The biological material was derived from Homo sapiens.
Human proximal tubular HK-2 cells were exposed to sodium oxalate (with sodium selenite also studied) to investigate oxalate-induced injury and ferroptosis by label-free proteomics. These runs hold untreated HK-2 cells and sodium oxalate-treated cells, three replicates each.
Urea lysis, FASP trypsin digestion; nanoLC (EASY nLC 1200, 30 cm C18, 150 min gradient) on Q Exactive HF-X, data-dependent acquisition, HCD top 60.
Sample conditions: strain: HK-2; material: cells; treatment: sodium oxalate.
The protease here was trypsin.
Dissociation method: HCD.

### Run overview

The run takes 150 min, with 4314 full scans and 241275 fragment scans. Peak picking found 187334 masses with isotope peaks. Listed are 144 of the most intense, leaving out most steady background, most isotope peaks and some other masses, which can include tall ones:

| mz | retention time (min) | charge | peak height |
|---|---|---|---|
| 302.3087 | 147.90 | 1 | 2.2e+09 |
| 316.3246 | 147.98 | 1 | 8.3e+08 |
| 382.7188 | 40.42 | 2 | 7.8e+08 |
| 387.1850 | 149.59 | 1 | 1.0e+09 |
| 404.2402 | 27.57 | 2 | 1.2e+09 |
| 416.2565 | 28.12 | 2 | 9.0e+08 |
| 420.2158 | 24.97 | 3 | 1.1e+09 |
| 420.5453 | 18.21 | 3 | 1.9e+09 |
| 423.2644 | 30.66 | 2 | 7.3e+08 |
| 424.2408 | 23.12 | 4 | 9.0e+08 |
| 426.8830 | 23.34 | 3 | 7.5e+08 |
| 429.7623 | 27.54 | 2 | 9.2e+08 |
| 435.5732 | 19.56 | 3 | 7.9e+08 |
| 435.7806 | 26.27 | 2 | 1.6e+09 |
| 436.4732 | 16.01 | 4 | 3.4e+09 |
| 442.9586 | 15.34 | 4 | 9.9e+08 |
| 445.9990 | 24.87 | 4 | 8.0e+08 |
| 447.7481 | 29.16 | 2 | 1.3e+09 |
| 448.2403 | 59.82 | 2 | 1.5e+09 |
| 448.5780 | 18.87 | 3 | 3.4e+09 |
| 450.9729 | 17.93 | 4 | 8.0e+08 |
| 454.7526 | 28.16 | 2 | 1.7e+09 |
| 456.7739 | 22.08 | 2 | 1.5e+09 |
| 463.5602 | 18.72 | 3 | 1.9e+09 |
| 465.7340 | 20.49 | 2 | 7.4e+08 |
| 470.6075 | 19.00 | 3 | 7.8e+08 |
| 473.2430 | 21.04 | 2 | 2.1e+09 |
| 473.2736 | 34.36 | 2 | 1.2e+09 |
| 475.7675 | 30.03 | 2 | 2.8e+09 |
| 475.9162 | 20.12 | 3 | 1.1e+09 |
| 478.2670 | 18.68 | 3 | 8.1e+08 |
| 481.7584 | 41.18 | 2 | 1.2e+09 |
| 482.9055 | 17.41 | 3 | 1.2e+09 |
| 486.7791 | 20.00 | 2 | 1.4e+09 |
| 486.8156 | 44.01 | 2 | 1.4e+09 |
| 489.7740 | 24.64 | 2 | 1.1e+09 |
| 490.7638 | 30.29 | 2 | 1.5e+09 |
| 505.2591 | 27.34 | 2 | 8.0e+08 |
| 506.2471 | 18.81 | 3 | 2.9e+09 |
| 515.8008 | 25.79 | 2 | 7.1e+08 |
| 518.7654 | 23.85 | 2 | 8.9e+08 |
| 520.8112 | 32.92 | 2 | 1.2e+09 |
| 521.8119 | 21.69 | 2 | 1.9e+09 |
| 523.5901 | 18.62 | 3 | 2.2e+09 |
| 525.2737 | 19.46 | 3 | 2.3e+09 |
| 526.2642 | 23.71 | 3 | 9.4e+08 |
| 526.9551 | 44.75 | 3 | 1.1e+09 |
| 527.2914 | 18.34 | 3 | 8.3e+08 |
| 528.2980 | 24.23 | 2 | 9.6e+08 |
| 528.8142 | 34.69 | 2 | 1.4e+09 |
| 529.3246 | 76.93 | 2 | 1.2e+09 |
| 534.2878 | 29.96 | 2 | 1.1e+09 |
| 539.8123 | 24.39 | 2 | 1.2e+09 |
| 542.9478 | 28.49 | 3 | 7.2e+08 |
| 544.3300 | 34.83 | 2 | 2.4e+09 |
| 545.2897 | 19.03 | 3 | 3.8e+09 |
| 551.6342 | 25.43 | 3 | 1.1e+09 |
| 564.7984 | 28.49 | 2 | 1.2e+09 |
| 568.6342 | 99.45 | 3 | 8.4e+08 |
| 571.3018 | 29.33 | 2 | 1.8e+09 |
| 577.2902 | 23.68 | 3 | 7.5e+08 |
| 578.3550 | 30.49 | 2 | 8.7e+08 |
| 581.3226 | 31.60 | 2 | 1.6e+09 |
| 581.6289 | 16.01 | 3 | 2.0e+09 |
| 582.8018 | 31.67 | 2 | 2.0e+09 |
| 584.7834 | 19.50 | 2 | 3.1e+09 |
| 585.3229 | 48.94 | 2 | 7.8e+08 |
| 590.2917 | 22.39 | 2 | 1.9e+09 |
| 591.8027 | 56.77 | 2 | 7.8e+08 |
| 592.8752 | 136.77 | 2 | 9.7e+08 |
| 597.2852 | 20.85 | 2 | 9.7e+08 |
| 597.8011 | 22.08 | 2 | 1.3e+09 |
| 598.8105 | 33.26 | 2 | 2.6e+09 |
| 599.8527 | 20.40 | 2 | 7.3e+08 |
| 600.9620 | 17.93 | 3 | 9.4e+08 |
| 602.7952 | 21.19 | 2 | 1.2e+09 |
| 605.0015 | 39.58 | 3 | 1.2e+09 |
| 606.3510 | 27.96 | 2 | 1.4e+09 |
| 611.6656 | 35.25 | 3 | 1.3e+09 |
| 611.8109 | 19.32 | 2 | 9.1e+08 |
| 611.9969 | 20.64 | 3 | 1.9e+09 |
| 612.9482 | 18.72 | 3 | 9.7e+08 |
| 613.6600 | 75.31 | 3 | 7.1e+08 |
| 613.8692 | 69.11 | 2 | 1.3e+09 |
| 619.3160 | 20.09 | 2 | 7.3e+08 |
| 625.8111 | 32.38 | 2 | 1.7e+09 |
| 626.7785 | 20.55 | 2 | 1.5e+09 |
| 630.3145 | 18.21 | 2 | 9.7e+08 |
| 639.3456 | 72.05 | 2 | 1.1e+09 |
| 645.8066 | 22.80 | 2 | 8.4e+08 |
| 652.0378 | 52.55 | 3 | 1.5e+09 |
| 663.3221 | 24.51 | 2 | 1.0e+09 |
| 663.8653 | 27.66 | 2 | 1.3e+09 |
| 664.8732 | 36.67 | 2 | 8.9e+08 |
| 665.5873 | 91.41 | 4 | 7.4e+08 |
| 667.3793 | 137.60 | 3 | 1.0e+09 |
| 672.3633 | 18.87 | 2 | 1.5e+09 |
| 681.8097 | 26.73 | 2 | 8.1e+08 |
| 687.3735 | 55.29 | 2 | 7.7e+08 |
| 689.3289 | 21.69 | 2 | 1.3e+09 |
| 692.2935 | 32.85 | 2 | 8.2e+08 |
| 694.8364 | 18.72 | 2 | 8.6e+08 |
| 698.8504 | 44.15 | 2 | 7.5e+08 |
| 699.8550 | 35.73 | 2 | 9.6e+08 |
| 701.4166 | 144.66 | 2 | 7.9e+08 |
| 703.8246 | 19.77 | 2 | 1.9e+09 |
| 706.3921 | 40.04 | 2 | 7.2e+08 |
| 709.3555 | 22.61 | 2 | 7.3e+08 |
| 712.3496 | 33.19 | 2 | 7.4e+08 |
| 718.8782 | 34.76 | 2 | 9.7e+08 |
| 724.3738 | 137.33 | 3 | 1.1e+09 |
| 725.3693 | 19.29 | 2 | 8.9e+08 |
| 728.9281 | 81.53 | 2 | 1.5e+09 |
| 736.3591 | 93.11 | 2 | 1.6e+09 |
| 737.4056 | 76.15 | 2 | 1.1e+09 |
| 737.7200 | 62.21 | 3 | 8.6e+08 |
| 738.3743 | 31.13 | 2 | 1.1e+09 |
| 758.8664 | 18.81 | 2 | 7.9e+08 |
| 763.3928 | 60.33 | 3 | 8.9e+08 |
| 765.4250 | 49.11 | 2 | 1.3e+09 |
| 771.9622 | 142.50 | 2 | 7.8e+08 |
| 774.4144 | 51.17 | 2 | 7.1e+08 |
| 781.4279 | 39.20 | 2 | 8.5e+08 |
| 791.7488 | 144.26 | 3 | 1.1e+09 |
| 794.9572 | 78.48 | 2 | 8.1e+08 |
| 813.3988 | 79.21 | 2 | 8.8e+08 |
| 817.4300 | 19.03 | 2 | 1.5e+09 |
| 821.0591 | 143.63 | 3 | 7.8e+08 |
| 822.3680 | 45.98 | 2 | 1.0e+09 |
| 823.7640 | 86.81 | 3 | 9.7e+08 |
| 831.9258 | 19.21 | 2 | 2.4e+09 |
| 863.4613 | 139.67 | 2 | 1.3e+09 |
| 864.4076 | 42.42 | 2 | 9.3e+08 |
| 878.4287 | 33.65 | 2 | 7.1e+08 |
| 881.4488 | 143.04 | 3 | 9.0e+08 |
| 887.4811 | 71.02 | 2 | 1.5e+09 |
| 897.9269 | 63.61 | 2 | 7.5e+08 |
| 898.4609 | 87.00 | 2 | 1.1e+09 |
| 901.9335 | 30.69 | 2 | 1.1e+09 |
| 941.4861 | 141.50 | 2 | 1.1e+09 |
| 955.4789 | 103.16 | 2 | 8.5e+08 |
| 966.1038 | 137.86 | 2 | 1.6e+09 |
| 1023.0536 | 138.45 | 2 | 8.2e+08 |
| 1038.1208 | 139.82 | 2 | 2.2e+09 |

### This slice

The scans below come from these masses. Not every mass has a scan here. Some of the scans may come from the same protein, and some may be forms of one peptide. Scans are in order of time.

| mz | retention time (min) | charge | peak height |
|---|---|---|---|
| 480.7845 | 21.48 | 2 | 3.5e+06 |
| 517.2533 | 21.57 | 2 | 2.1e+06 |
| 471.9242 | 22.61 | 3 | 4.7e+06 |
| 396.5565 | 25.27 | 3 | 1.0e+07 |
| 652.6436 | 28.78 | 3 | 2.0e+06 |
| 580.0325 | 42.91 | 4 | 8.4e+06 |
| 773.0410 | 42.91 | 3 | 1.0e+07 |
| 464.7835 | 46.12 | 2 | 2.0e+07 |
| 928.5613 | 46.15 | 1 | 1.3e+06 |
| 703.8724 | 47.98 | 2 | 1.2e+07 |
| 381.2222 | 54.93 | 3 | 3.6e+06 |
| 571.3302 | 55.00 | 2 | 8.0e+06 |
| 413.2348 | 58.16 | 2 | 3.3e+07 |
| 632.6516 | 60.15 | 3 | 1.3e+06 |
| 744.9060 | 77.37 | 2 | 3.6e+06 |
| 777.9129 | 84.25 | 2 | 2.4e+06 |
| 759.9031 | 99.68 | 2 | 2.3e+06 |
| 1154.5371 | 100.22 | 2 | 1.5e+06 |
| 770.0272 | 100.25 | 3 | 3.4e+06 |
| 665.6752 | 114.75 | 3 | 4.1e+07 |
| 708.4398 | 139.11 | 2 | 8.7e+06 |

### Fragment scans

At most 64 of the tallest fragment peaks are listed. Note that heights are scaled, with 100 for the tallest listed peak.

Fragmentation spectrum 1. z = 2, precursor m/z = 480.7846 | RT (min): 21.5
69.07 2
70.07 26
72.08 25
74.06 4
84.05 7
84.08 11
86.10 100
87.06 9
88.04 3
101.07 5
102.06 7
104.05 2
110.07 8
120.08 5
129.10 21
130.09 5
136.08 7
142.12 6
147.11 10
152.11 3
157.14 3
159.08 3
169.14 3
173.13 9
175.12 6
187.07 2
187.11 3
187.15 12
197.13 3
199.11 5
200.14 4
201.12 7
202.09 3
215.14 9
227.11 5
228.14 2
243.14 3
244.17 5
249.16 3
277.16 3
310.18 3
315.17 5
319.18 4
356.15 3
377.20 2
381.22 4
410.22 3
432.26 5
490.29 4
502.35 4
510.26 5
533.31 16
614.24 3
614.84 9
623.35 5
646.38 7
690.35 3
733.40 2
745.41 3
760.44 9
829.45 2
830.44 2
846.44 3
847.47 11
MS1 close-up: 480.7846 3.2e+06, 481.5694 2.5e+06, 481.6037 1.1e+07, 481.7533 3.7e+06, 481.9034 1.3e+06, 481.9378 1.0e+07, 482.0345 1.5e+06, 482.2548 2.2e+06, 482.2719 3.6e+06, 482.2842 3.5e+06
Matches:
  ISNLTISGR (prob. 99%)
Source protein: Importin subunit alpha-3 (KPNA4, O00629) (or a close relative)
Assignments:
y1: 175.12
y3: 319.18
y4: 432.26
y5: 533.31
y6: 646.38
y7: 760.44
y8: 847.47
b2: 201.12
b3: 315.17
y8-NH3: 830.44
a2: 173.13
Imm-T: 74.06
Imm-L/I: 86.10
Imm-N: 87.06

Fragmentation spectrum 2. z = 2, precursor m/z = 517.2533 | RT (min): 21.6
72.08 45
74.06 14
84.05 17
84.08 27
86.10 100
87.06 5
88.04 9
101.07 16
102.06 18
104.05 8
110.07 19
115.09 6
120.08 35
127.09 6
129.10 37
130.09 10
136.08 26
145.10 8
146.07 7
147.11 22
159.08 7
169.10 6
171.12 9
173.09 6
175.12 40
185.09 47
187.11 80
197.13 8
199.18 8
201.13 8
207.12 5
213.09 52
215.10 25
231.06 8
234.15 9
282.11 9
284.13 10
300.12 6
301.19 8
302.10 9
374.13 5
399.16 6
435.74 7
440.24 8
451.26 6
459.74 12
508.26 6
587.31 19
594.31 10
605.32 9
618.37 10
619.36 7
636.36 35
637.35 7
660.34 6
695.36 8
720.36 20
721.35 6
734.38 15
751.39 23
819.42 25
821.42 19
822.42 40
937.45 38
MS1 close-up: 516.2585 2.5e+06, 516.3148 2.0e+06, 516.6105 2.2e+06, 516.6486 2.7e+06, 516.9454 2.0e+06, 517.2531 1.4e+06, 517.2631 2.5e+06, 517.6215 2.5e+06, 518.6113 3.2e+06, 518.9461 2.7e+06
Matches:
  DPSFFQHR (prob. 98%)
Source protein: Transmembrane 9 superfamily member 3 (TM9SF3, Q9HD45)
Assignments:
y1: 175.12
y3: 440.24
y4: 587.31
y5: 734.38
y6: 821.42
y7++: 459.74
b2: 213.09
b3: 300.12
b3-H2O: 282.11
a1: 88.04
a2: 185.09
Imm-Q-NH3: 84.05
Imm-Q: 101.07
Imm-H: 110.07
Imm-F: 120.08

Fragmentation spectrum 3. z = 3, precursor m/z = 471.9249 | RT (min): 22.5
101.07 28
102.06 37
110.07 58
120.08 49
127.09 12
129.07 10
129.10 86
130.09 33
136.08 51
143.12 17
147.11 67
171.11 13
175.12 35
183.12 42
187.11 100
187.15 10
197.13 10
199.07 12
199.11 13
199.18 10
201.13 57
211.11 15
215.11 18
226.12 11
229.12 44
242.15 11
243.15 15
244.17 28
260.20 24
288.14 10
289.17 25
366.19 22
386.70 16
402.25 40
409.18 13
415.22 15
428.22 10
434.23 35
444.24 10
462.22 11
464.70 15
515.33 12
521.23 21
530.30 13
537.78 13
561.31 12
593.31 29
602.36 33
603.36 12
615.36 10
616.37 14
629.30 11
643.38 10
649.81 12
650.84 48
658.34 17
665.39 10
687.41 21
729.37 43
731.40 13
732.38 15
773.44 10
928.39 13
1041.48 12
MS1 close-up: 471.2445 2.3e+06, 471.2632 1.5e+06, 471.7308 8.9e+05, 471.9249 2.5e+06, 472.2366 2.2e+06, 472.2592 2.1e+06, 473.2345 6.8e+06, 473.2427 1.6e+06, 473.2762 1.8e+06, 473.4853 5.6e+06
Matches:
  IPEGSHQYELLK (prob. 95%)
Source protein: MOB kinase activator 1A (MOB1A, Q9H8S9) (or a close relative)
Assignments:
y1: 147.11
y2: 260.20
y3++: 187.15
y5: 665.39
y9++: 537.78
y11++: 650.84
y11+++: 434.23
b9: 1041.48
y1-H2O: 129.10
y1-NH3: 130.09
y10-H2O++: 593.31
Imm-Q: 101.07
Imm-E: 102.06
Imm-H: 110.07
Imm-Y: 136.08

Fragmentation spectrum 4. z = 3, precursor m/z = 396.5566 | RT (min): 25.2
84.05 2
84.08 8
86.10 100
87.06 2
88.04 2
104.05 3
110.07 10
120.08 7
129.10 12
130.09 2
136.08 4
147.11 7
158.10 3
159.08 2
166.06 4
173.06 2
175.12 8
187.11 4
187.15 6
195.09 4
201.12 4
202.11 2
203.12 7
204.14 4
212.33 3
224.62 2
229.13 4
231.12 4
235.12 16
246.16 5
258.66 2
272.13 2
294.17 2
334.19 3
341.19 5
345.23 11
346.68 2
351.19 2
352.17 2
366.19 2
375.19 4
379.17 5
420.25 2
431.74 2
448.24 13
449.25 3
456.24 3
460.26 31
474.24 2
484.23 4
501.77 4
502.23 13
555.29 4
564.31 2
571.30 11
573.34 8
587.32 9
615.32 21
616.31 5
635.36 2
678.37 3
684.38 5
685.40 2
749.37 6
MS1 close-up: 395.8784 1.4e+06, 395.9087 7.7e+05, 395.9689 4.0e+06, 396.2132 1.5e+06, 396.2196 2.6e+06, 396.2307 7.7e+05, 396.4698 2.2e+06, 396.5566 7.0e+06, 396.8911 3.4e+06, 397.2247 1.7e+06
Matches:
  DRETLIDVAR (prob. 99%)
Source protein: T-complex protein 1 subunit zeta (CCT6A, P40227)
Assignments:
y1: 175.12
y2: 246.16
y3: 345.23
y4: 460.26
y5: 573.34
b4: 502.23
b5: 615.32
a1: 88.04
a4: 474.24
a5: 587.32
Imm-E-H2O: 84.05
Imm-L/I: 86.10

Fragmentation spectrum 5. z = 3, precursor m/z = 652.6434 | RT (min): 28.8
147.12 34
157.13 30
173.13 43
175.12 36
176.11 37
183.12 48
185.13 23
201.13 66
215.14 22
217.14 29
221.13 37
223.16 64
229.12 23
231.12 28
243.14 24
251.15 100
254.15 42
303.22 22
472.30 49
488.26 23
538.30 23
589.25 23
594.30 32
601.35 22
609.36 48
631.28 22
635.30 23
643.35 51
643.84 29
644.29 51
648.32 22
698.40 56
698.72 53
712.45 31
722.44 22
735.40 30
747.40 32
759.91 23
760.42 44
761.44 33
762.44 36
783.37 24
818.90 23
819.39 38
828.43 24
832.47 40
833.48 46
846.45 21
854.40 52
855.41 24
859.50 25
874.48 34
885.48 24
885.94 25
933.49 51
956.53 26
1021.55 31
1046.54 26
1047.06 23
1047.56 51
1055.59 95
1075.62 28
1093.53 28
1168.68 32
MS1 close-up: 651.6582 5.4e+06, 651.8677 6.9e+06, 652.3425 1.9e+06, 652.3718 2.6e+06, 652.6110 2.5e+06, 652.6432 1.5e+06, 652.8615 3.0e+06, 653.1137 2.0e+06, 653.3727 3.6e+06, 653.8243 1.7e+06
Matches:
  FTAAC(cam)C(cam)SHFSSVLAQNR (prob. 90%)
Source protein: Ribonuclease inhibitor (RNH1, P13489)
Assignments:
y1: 175.12
y4: 488.26
y5: 601.35
y8: 874.48
y9: 1021.55
y15++: 854.40
b2-H2O: 231.12
a2: 221.13

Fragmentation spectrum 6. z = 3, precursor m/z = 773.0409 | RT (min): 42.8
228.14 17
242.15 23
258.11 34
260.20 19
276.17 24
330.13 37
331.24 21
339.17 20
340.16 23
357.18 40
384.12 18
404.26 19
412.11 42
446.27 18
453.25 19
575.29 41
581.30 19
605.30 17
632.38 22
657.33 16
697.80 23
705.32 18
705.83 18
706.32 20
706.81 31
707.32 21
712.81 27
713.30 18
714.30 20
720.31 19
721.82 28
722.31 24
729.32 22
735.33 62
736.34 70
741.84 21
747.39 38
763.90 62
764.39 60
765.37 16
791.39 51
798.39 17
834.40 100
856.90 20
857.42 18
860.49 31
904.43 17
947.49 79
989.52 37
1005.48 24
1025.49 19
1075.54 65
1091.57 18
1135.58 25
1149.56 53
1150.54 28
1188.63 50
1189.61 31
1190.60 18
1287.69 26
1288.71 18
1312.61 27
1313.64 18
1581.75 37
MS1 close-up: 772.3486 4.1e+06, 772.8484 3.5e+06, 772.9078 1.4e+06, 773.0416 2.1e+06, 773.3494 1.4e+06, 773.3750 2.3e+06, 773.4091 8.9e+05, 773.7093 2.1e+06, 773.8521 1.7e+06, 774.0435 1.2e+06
Matches:
  FKDDVMPATYC(cam)EIDLDKEK (prob. 99%)
Source protein: Transmembrane 9 superfamily member 3 (TM9SF3, Q9HD45)
Assignments:
y3: 404.26
y5: 632.38
y6: 747.39
y8: 989.52
y9: 1149.56
y10: 1312.61
y11++: 707.32
y13: 1581.75
y13++: 791.39
y14++: 856.90
b2: 276.17
b5: 605.30
b6: 736.34
b8: 904.43
b9: 1005.48
b12++: 729.32
b10-H2O: 1150.54
b12-H2O++: 720.31
internal DDV: 330.13

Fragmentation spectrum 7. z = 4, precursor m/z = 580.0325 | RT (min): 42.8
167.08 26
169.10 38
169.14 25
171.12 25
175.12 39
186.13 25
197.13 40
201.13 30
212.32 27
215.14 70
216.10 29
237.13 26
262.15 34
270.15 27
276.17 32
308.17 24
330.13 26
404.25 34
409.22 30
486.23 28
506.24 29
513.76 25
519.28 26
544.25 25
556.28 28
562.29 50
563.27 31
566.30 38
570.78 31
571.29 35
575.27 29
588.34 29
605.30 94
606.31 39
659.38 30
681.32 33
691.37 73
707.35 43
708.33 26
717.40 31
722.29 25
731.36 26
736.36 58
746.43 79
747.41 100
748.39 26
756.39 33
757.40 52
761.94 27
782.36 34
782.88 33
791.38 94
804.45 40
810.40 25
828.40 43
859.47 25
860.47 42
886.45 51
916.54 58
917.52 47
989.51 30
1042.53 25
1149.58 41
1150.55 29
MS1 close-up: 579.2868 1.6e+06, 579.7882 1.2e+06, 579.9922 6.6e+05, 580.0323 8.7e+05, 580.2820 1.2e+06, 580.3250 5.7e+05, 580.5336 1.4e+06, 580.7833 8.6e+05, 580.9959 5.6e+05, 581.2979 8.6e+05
Same neutral mass as scan 6, in a different charge state and at about the same time. Shared peaks include that scan's b2, b5, y3, y8 and y13++.
Matches:
  FKDDVMPATYC(cam)EIDLDKEK (prob. 99%)
Source protein: Transmembrane 9 superfamily member 3 (TM9SF3, Q9HD45)
Assignments:
y3: 404.25
y4: 519.28
y7: 860.47
y8: 989.51
y9++: 575.27
y13++: 791.38
b2: 276.17
b5: 605.30
b17+++: 681.32
y5-NH3++: 308.17
y13-H2O++: 782.36
b10-H2O: 1150.55

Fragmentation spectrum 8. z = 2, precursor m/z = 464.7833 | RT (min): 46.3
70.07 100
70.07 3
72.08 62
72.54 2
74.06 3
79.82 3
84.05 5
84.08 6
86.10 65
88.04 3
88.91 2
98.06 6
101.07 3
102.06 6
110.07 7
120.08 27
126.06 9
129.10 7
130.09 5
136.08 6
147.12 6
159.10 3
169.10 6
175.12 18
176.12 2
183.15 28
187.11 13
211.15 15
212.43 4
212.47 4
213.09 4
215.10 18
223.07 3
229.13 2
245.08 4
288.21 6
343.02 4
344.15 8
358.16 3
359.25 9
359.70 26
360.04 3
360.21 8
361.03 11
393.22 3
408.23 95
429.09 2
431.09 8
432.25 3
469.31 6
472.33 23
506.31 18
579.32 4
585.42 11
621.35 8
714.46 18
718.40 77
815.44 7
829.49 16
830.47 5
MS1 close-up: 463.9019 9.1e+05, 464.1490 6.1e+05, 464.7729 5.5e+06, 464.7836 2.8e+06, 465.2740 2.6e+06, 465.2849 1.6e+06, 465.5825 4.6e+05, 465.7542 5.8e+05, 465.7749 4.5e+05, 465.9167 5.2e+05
Matches:
  VDELLAIR (prob. 99%)
Source protein: Lysosome-associated membrane glycoprotein 2 (LAMP2, P13473)
Assignments:
y1: 175.12
y2: 288.21
y3: 359.25
y4: 472.33
y5: 585.42
y6: 714.46
y7: 829.49
b2: 215.10
b3: 344.15
a2: 187.11
internal DEL: 358.16
Imm-V: 72.08
Imm-E-H2O: 84.05
Imm-L/I: 86.10
Imm-D: 88.04
Imm-E: 102.06

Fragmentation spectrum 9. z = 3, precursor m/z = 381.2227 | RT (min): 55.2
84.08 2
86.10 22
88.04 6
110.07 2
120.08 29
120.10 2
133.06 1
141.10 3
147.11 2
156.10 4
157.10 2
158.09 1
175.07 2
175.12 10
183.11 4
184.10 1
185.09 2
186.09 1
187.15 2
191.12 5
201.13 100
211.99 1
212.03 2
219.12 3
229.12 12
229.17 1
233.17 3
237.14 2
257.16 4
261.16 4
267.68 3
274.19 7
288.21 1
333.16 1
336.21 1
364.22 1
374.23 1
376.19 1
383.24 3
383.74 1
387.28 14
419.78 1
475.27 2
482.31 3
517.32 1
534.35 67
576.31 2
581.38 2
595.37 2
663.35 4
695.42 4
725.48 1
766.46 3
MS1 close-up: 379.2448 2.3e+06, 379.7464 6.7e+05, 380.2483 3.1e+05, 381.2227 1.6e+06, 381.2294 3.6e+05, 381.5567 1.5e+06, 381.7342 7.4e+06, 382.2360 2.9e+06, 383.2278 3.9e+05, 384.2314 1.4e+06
Matches:
  DLFANVVHVK (prob. 90%)
Source protein: Isocitrate dehydrogenase [NAD] subunit beta, mitochondrial (IDH3B, O43837)
Assignments:
y1: 147.11
y3: 383.24
y4: 482.31
y5: 581.38
y6: 695.42
y7: 766.46
y7++: 383.74
b2: 229.12
b3: 376.19
a1: 88.04
a2: 201.13
internal AN-CO: 158.09
internal AN: 186.09
internal FA-CO: 191.12
internal FA: 219.12
internal LF-CO: 233.17
internal VH: 237.14
internal LF: 261.16
internal FAN: 333.16
Imm-K-NH3: 84.08
Imm-L/I: 86.10
Imm-H: 110.07
Imm-F: 120.08

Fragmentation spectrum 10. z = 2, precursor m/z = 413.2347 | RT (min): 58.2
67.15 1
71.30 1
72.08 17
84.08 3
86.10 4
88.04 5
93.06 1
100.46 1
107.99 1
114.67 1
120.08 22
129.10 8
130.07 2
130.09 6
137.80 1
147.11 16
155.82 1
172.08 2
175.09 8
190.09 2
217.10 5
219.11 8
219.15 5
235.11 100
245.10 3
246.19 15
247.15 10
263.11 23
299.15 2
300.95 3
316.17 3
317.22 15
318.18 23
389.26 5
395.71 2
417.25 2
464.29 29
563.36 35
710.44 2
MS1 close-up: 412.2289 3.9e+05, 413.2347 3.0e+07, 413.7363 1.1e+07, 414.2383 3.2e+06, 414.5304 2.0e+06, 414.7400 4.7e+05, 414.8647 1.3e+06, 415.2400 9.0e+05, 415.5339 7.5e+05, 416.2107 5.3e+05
Matches:
  DFVFAVK (prob. 99%)
Source protein: Lysosome-associated membrane glycoprotein 2 (LAMP2, P13473)
Assignments:
y1: 147.11
y2: 246.19
y3: 317.22
y4: 464.29
y5: 563.36
y6: 710.44
b2: 263.11
y1-H2O: 129.10
y1-NH3: 130.09
b2-H2O: 245.10
a1: 88.04
a2: 235.11
internal FV-CO: 219.15
internal FV: 247.15
internal VFA: 318.18
internal VFAV: 417.25
Imm-V: 72.08
Imm-K-NH3: 84.08
Imm-F: 120.08

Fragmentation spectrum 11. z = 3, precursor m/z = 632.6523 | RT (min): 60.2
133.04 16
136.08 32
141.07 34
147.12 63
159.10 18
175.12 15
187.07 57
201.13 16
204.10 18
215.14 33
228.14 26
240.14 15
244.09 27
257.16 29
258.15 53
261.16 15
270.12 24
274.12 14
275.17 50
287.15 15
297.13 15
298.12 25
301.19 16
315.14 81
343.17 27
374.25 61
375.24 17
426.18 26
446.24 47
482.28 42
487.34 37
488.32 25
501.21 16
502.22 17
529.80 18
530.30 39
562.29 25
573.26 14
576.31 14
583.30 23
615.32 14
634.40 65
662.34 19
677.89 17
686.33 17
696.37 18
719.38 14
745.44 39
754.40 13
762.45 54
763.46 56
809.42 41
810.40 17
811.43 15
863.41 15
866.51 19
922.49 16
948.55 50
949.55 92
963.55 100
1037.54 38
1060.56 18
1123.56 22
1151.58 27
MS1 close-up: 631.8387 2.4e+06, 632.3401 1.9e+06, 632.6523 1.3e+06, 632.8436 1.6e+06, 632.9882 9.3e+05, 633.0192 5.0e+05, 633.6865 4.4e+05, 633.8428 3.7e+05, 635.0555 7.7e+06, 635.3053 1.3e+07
Matches:
  GDVGMAELC(cam)PGLLHPSSR (prob. 90%)
Source protein: Ribonuclease inhibitor (RNH1, P13489)
Assignments:
y1: 175.12
y4: 446.24
y5: 583.30
y6: 696.37
y8: 866.51
y9: 963.55
y9++: 482.28
y10: 1123.56
y10++: 562.29
Imm-C(cam): 133.04

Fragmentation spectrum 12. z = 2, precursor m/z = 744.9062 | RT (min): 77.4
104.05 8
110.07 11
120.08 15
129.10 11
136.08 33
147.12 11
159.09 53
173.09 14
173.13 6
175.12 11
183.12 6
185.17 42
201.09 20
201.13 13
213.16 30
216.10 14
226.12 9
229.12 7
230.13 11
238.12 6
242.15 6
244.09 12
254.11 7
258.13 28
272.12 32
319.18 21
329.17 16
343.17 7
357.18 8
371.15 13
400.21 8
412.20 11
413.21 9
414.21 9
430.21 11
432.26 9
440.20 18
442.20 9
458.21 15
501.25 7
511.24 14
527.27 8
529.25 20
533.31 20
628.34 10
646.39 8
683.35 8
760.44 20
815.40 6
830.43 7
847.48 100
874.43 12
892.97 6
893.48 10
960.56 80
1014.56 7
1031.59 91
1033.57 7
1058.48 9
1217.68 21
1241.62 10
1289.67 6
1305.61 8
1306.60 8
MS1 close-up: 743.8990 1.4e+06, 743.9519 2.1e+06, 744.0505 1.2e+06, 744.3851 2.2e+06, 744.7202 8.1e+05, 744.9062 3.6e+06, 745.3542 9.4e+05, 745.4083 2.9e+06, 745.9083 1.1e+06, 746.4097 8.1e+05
Compared with scan 1, the neutral mass is about 528.24 Da heavier. Recurring here: that scan's y1, y3, y4, y5, y6, y7 and y8.
Matches:
  EAAWAISNLTISGR (prob. 99%)
Source protein: Importin subunit alpha-3 (KPNA4, O00629) (or a close relative)
Assignments:
y1: 175.12
y3: 319.18
y4: 432.26
y5: 533.31
y6: 646.39
y7: 760.44
y8: 847.48
y9: 960.56
y10: 1031.59
y11: 1217.68
b2: 201.09
b3: 272.12
b4: 458.21
b5: 529.25
y8-NH3: 830.43
y10-NH3: 1014.56
b3-H2O: 254.11
b4-H2O: 440.20
b5-H2O: 511.24
a2: 173.09
a4: 430.21
a5: 501.25
internal IS-CO: 173.13
internal IS-H2O: 183.12
internal IS: 201.13
internal AW-CO: 230.13
internal AW: 258.13
internal AAW: 329.17
internal AAWA: 400.21
Imm-W: 159.09

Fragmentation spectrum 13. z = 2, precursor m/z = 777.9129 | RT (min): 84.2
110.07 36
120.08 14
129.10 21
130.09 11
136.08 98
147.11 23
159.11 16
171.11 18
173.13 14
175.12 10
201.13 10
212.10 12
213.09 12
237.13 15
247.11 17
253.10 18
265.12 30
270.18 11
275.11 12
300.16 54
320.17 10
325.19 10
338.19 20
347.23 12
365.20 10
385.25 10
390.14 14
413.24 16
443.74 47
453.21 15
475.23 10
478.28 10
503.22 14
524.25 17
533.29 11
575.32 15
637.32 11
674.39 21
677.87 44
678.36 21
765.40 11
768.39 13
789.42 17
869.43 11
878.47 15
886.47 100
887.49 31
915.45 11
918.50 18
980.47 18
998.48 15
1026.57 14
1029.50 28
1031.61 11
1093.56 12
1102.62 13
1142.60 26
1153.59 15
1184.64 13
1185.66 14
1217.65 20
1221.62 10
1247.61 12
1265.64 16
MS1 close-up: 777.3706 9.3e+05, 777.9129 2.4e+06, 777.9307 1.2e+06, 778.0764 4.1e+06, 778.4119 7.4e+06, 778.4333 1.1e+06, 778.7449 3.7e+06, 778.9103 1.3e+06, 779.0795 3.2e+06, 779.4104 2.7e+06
Matches:
  SVSGAFQINTFDLR (prob. 40%)
  PPITGGWGAAVC(cam)RGR (prob. 15%)
  other (prob. 45%)
More than one sequence is compatible with the scan.
Source protein: Lysosome-associated membrane glycoprotein 2 (LAMP2, P13473), if the peptide is right
Assignments (top candidate):
y1: 175.12
y6: 765.40
y7: 878.47
y9: 1153.59
a2: 159.11
Imm-F: 120.08

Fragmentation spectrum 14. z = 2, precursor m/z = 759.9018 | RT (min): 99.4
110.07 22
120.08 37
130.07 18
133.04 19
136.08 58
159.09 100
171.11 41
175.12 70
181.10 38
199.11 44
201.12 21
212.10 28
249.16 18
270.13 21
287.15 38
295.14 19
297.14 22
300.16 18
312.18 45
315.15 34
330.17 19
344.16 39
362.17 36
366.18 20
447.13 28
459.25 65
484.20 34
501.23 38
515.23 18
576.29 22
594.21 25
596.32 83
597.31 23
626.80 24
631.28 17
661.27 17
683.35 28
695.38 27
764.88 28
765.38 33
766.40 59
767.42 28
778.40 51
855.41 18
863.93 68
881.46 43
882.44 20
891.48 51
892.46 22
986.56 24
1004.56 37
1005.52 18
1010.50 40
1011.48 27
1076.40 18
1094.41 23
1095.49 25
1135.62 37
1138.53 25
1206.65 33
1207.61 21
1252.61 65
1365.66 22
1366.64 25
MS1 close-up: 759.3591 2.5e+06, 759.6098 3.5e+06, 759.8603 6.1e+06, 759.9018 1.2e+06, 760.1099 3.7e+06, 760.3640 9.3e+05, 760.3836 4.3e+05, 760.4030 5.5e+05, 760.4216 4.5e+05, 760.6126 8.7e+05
Matches:
  NPTAMLLSASNMLR (prob. 99%)
Source protein: Isocitrate dehydrogenase [NAD] subunit beta, mitochondrial (IDH3B, O43837)
Assignments:
y1: 175.12
y7: 778.40
y8: 891.48
y9: 1004.56
y10: 1135.62
y11: 1206.65
b2: 212.10
b5: 515.23
y9-H2O: 986.56
b3-H2O: 295.14
b4-H2O: 366.18
b9-H2O: 881.46
b9-NH3: 882.44

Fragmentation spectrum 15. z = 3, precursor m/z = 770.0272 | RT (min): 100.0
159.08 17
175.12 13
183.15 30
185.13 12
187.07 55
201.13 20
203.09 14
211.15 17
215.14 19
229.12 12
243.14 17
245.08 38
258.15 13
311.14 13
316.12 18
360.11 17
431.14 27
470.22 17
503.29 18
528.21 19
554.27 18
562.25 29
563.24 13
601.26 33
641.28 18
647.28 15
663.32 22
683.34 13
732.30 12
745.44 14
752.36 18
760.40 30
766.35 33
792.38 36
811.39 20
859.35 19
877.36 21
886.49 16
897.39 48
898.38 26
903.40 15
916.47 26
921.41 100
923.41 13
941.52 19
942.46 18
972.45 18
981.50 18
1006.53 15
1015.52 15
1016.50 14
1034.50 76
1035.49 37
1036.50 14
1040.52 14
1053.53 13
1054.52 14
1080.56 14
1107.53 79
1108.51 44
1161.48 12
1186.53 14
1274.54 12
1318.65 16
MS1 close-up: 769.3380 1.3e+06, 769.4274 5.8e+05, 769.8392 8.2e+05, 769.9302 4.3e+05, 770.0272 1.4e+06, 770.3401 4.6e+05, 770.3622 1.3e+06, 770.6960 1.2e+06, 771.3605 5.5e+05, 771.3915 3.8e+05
Matches:
  MAEDEAETIGNLIEEC(cam)GGLEK (prob. 90%)
Source protein: Importin subunit alpha-3 (KPNA4, O00629)
Assignments:
y5: 503.29
y6: 663.32
y8: 921.41
y9: 1034.50
y12: 1318.65
b2: 203.09
b11: 1161.48
y2-H2O: 258.15
y8-H2O: 903.40

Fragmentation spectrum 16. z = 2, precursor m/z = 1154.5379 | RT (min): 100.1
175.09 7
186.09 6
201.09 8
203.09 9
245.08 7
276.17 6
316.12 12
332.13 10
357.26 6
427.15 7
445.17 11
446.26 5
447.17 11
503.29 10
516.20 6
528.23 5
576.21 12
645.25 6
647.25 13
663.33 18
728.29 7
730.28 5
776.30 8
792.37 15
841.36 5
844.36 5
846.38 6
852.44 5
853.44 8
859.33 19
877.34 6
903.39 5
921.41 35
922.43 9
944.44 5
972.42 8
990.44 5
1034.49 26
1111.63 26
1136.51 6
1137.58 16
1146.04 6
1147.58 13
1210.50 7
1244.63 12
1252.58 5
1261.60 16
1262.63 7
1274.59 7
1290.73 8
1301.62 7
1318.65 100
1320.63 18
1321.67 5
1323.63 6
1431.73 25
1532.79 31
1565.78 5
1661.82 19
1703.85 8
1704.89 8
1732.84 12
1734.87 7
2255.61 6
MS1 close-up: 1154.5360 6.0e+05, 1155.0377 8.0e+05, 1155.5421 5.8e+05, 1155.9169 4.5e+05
Same neutral mass as scan 15, at another charge and at about the same time. Shared peaks include scan 15's b2, y5, y6, y8, y9 and y12.
Matches:
  MAEDEAETIGNLIEEC(cam)GGLEK (prob. 99%)
Source protein: Importin subunit alpha-3 (KPNA4, O00629)
Assignments:
y4: 446.26
y5: 503.29
y6: 663.33
y7: 792.37
y8: 921.41
y9: 1034.49
y10: 1147.58
y11: 1261.60
y12: 1318.65
y13: 1431.73
y14: 1532.79
y15: 1661.82
y16: 1732.84
b2: 203.09
b3: 332.13
b4: 447.17
b5: 576.21
b6: 647.25
b7: 776.30
b8: 877.34
b12: 1274.59
y8-H2O: 903.39
y12-NH3: 1301.62
b8-H2O: 859.33
b9-H2O: 972.42
a2: 175.09
precursor-NH3++: 1146.04
internal AE: 201.09
internal ED: 245.08

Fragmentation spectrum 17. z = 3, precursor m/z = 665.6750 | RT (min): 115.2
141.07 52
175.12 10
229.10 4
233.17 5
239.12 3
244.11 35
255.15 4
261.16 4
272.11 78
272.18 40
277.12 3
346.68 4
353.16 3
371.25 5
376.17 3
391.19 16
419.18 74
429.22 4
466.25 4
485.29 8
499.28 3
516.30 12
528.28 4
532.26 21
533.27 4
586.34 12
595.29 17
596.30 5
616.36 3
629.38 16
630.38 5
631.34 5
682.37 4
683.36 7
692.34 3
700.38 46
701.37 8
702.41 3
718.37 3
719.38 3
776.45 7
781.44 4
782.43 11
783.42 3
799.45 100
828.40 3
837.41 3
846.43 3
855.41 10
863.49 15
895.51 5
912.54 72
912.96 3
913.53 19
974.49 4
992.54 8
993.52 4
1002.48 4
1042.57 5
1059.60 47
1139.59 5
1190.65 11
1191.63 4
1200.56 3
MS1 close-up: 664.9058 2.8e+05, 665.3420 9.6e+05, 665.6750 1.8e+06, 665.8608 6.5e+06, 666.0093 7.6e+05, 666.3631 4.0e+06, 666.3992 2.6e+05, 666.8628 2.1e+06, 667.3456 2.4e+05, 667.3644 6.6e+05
Matches:
  THNLEPYFESFINNLR as its M+1 isotope (prob. 90%)
Source protein: Keratin, type II cytoskeletal 1 (KRT1, P04264) (or a close relative), a common contaminant
Assignments:
y1: 175.12
y4: 516.30
y5: 629.38
y6: 776.45
y7: 863.49
y8: 992.54
y9: 1139.59
b2: 239.12
b3: 353.16
b4: 466.25
b5: 595.29
b6: 692.34
b6++: 346.68
b7: 855.41
b8: 1002.48
y4-NH3: 499.28
b10-H2O: 1200.56

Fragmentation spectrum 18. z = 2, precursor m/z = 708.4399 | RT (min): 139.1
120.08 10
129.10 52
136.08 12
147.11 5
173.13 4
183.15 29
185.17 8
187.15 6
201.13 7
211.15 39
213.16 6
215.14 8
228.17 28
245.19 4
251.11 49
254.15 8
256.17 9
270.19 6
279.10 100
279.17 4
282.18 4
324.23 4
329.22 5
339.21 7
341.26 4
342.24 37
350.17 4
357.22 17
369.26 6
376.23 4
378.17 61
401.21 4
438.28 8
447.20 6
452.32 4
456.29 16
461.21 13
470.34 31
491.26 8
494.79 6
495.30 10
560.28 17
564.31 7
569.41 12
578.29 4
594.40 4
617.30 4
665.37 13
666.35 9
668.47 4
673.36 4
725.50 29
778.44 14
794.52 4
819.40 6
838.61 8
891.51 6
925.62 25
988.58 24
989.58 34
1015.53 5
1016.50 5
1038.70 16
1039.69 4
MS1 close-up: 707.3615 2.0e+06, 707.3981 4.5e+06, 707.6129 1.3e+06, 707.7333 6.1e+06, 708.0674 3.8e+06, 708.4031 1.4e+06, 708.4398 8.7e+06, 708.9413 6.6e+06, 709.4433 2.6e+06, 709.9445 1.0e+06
Matches:
  DYVISLGVVKPLL (prob. 99%)
Source protein: Importin subunit alpha-3 (KPNA4, O00629) (or a close relative)
Assignments:
y2: 245.19
y3: 342.24
y4: 470.34
y5: 569.41
y6: 668.47
y7: 725.50
y9: 925.62
y10: 1038.70
b2: 279.10
b3: 378.17
b4: 491.26
b5: 578.29
y3-H2O: 324.23
b5-H2O: 560.28
b6-H2O: 673.36
a2: 251.11
a3: 350.17
internal IS-CO: 173.13
internal PL-CO: 183.15
internal VI-CO: 185.17
internal IS: 201.13
internal PL: 211.15
internal VI: 213.16
internal VK: 228.17
internal GVV: 256.17
internal LGV: 270.19
internal SLGV: 357.22
internal YVI: 376.23
Imm-Y: 136.08

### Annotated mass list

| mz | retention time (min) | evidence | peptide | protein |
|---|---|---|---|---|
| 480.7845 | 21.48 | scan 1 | ISNLTISGR | KPNA4 (or a close relative) |
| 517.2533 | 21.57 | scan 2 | DPSFFQHR | TM9SF3 |
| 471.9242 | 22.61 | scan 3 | IPEGSHQYELLK | MOB1A (or a close relative) |
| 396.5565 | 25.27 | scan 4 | DRETLIDVAR | CCT6A |
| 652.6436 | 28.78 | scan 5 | FTAAC(cam)C(cam)SHFSSVLAQNR | RNH1 |
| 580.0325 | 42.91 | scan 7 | FKDDVMPATYC(cam)EIDLDKEK | TM9SF3 |
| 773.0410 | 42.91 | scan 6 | FKDDVMPATYC(cam)EIDLDKEK | TM9SF3 |
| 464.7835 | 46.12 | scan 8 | VDELLAIR | LAMP2 |
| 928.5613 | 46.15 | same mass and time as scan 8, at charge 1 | VDELLAIR | LAMP2 |
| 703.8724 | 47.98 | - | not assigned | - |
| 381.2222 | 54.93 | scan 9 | DLFANVVHVK | IDH3B |
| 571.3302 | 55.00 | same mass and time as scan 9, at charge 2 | DLFANVVHVK | IDH3B |
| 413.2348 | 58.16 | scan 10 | DFVFAVK | LAMP2 |
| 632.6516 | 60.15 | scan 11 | GDVGMAELC(cam)PGLLHPSSR | RNH1 |
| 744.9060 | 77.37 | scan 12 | EAAWAISNLTISGR | KPNA4 (or a close relative) |
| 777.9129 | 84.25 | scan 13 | SVSGAFQINTFDLR (only a guess) | LAMP2, if the peptide is right |
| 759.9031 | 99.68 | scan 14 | NPTAMLLSASNMLR | IDH3B |
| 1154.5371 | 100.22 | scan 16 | MAEDEAETIGNLIEEC(cam)GGLEK | KPNA4 |
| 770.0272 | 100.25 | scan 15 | MAEDEAETIGNLIEEC(cam)GGLEK | KPNA4 |
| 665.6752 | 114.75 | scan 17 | THNLEPYFESFINNLR as its M+1 isotope | KRT1 (or a close relative), a contaminant |
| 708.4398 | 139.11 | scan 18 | DYVISLGVVKPLL | KPNA4 (or a close relative) |

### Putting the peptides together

- Scans 1, 12, 15, 16 and 18: 4 peptides of Importin subunit alpha-3 (KPNA4, O00629). These scans cover residues 193-205, 387-400 and 441-461 of its 521 residues. 3 of the peptides could also come from a close relative.
- Scans 2, 6 and 7: 2 peptides of Transmembrane 9 superfamily member 3 (TM9SF3, Q9HD45). These scans cover residues 98-116 and 213-220 of its 589 residues.
- Scans 5 and 11: 2 peptides of Ribonuclease inhibitor (RNH1, P13489). These scans cover residues 240-257 and 325-341 of its 461 residues.
- Scans 8 and 10: 2 peptides of Lysosome-associated membrane glycoprotein 2 (LAMP2, P13473). These scans cover residues 137-144 and 283-289 of its 410 residues. Scan 13 may belong here too.
- Scans 9 and 14: 2 peptides of Isocitrate dehydrogenase [NAD] subunit beta, mitochondrial (IDH3B, O43837). These scans cover residues 137-146 and 321-334 of its 385 residues.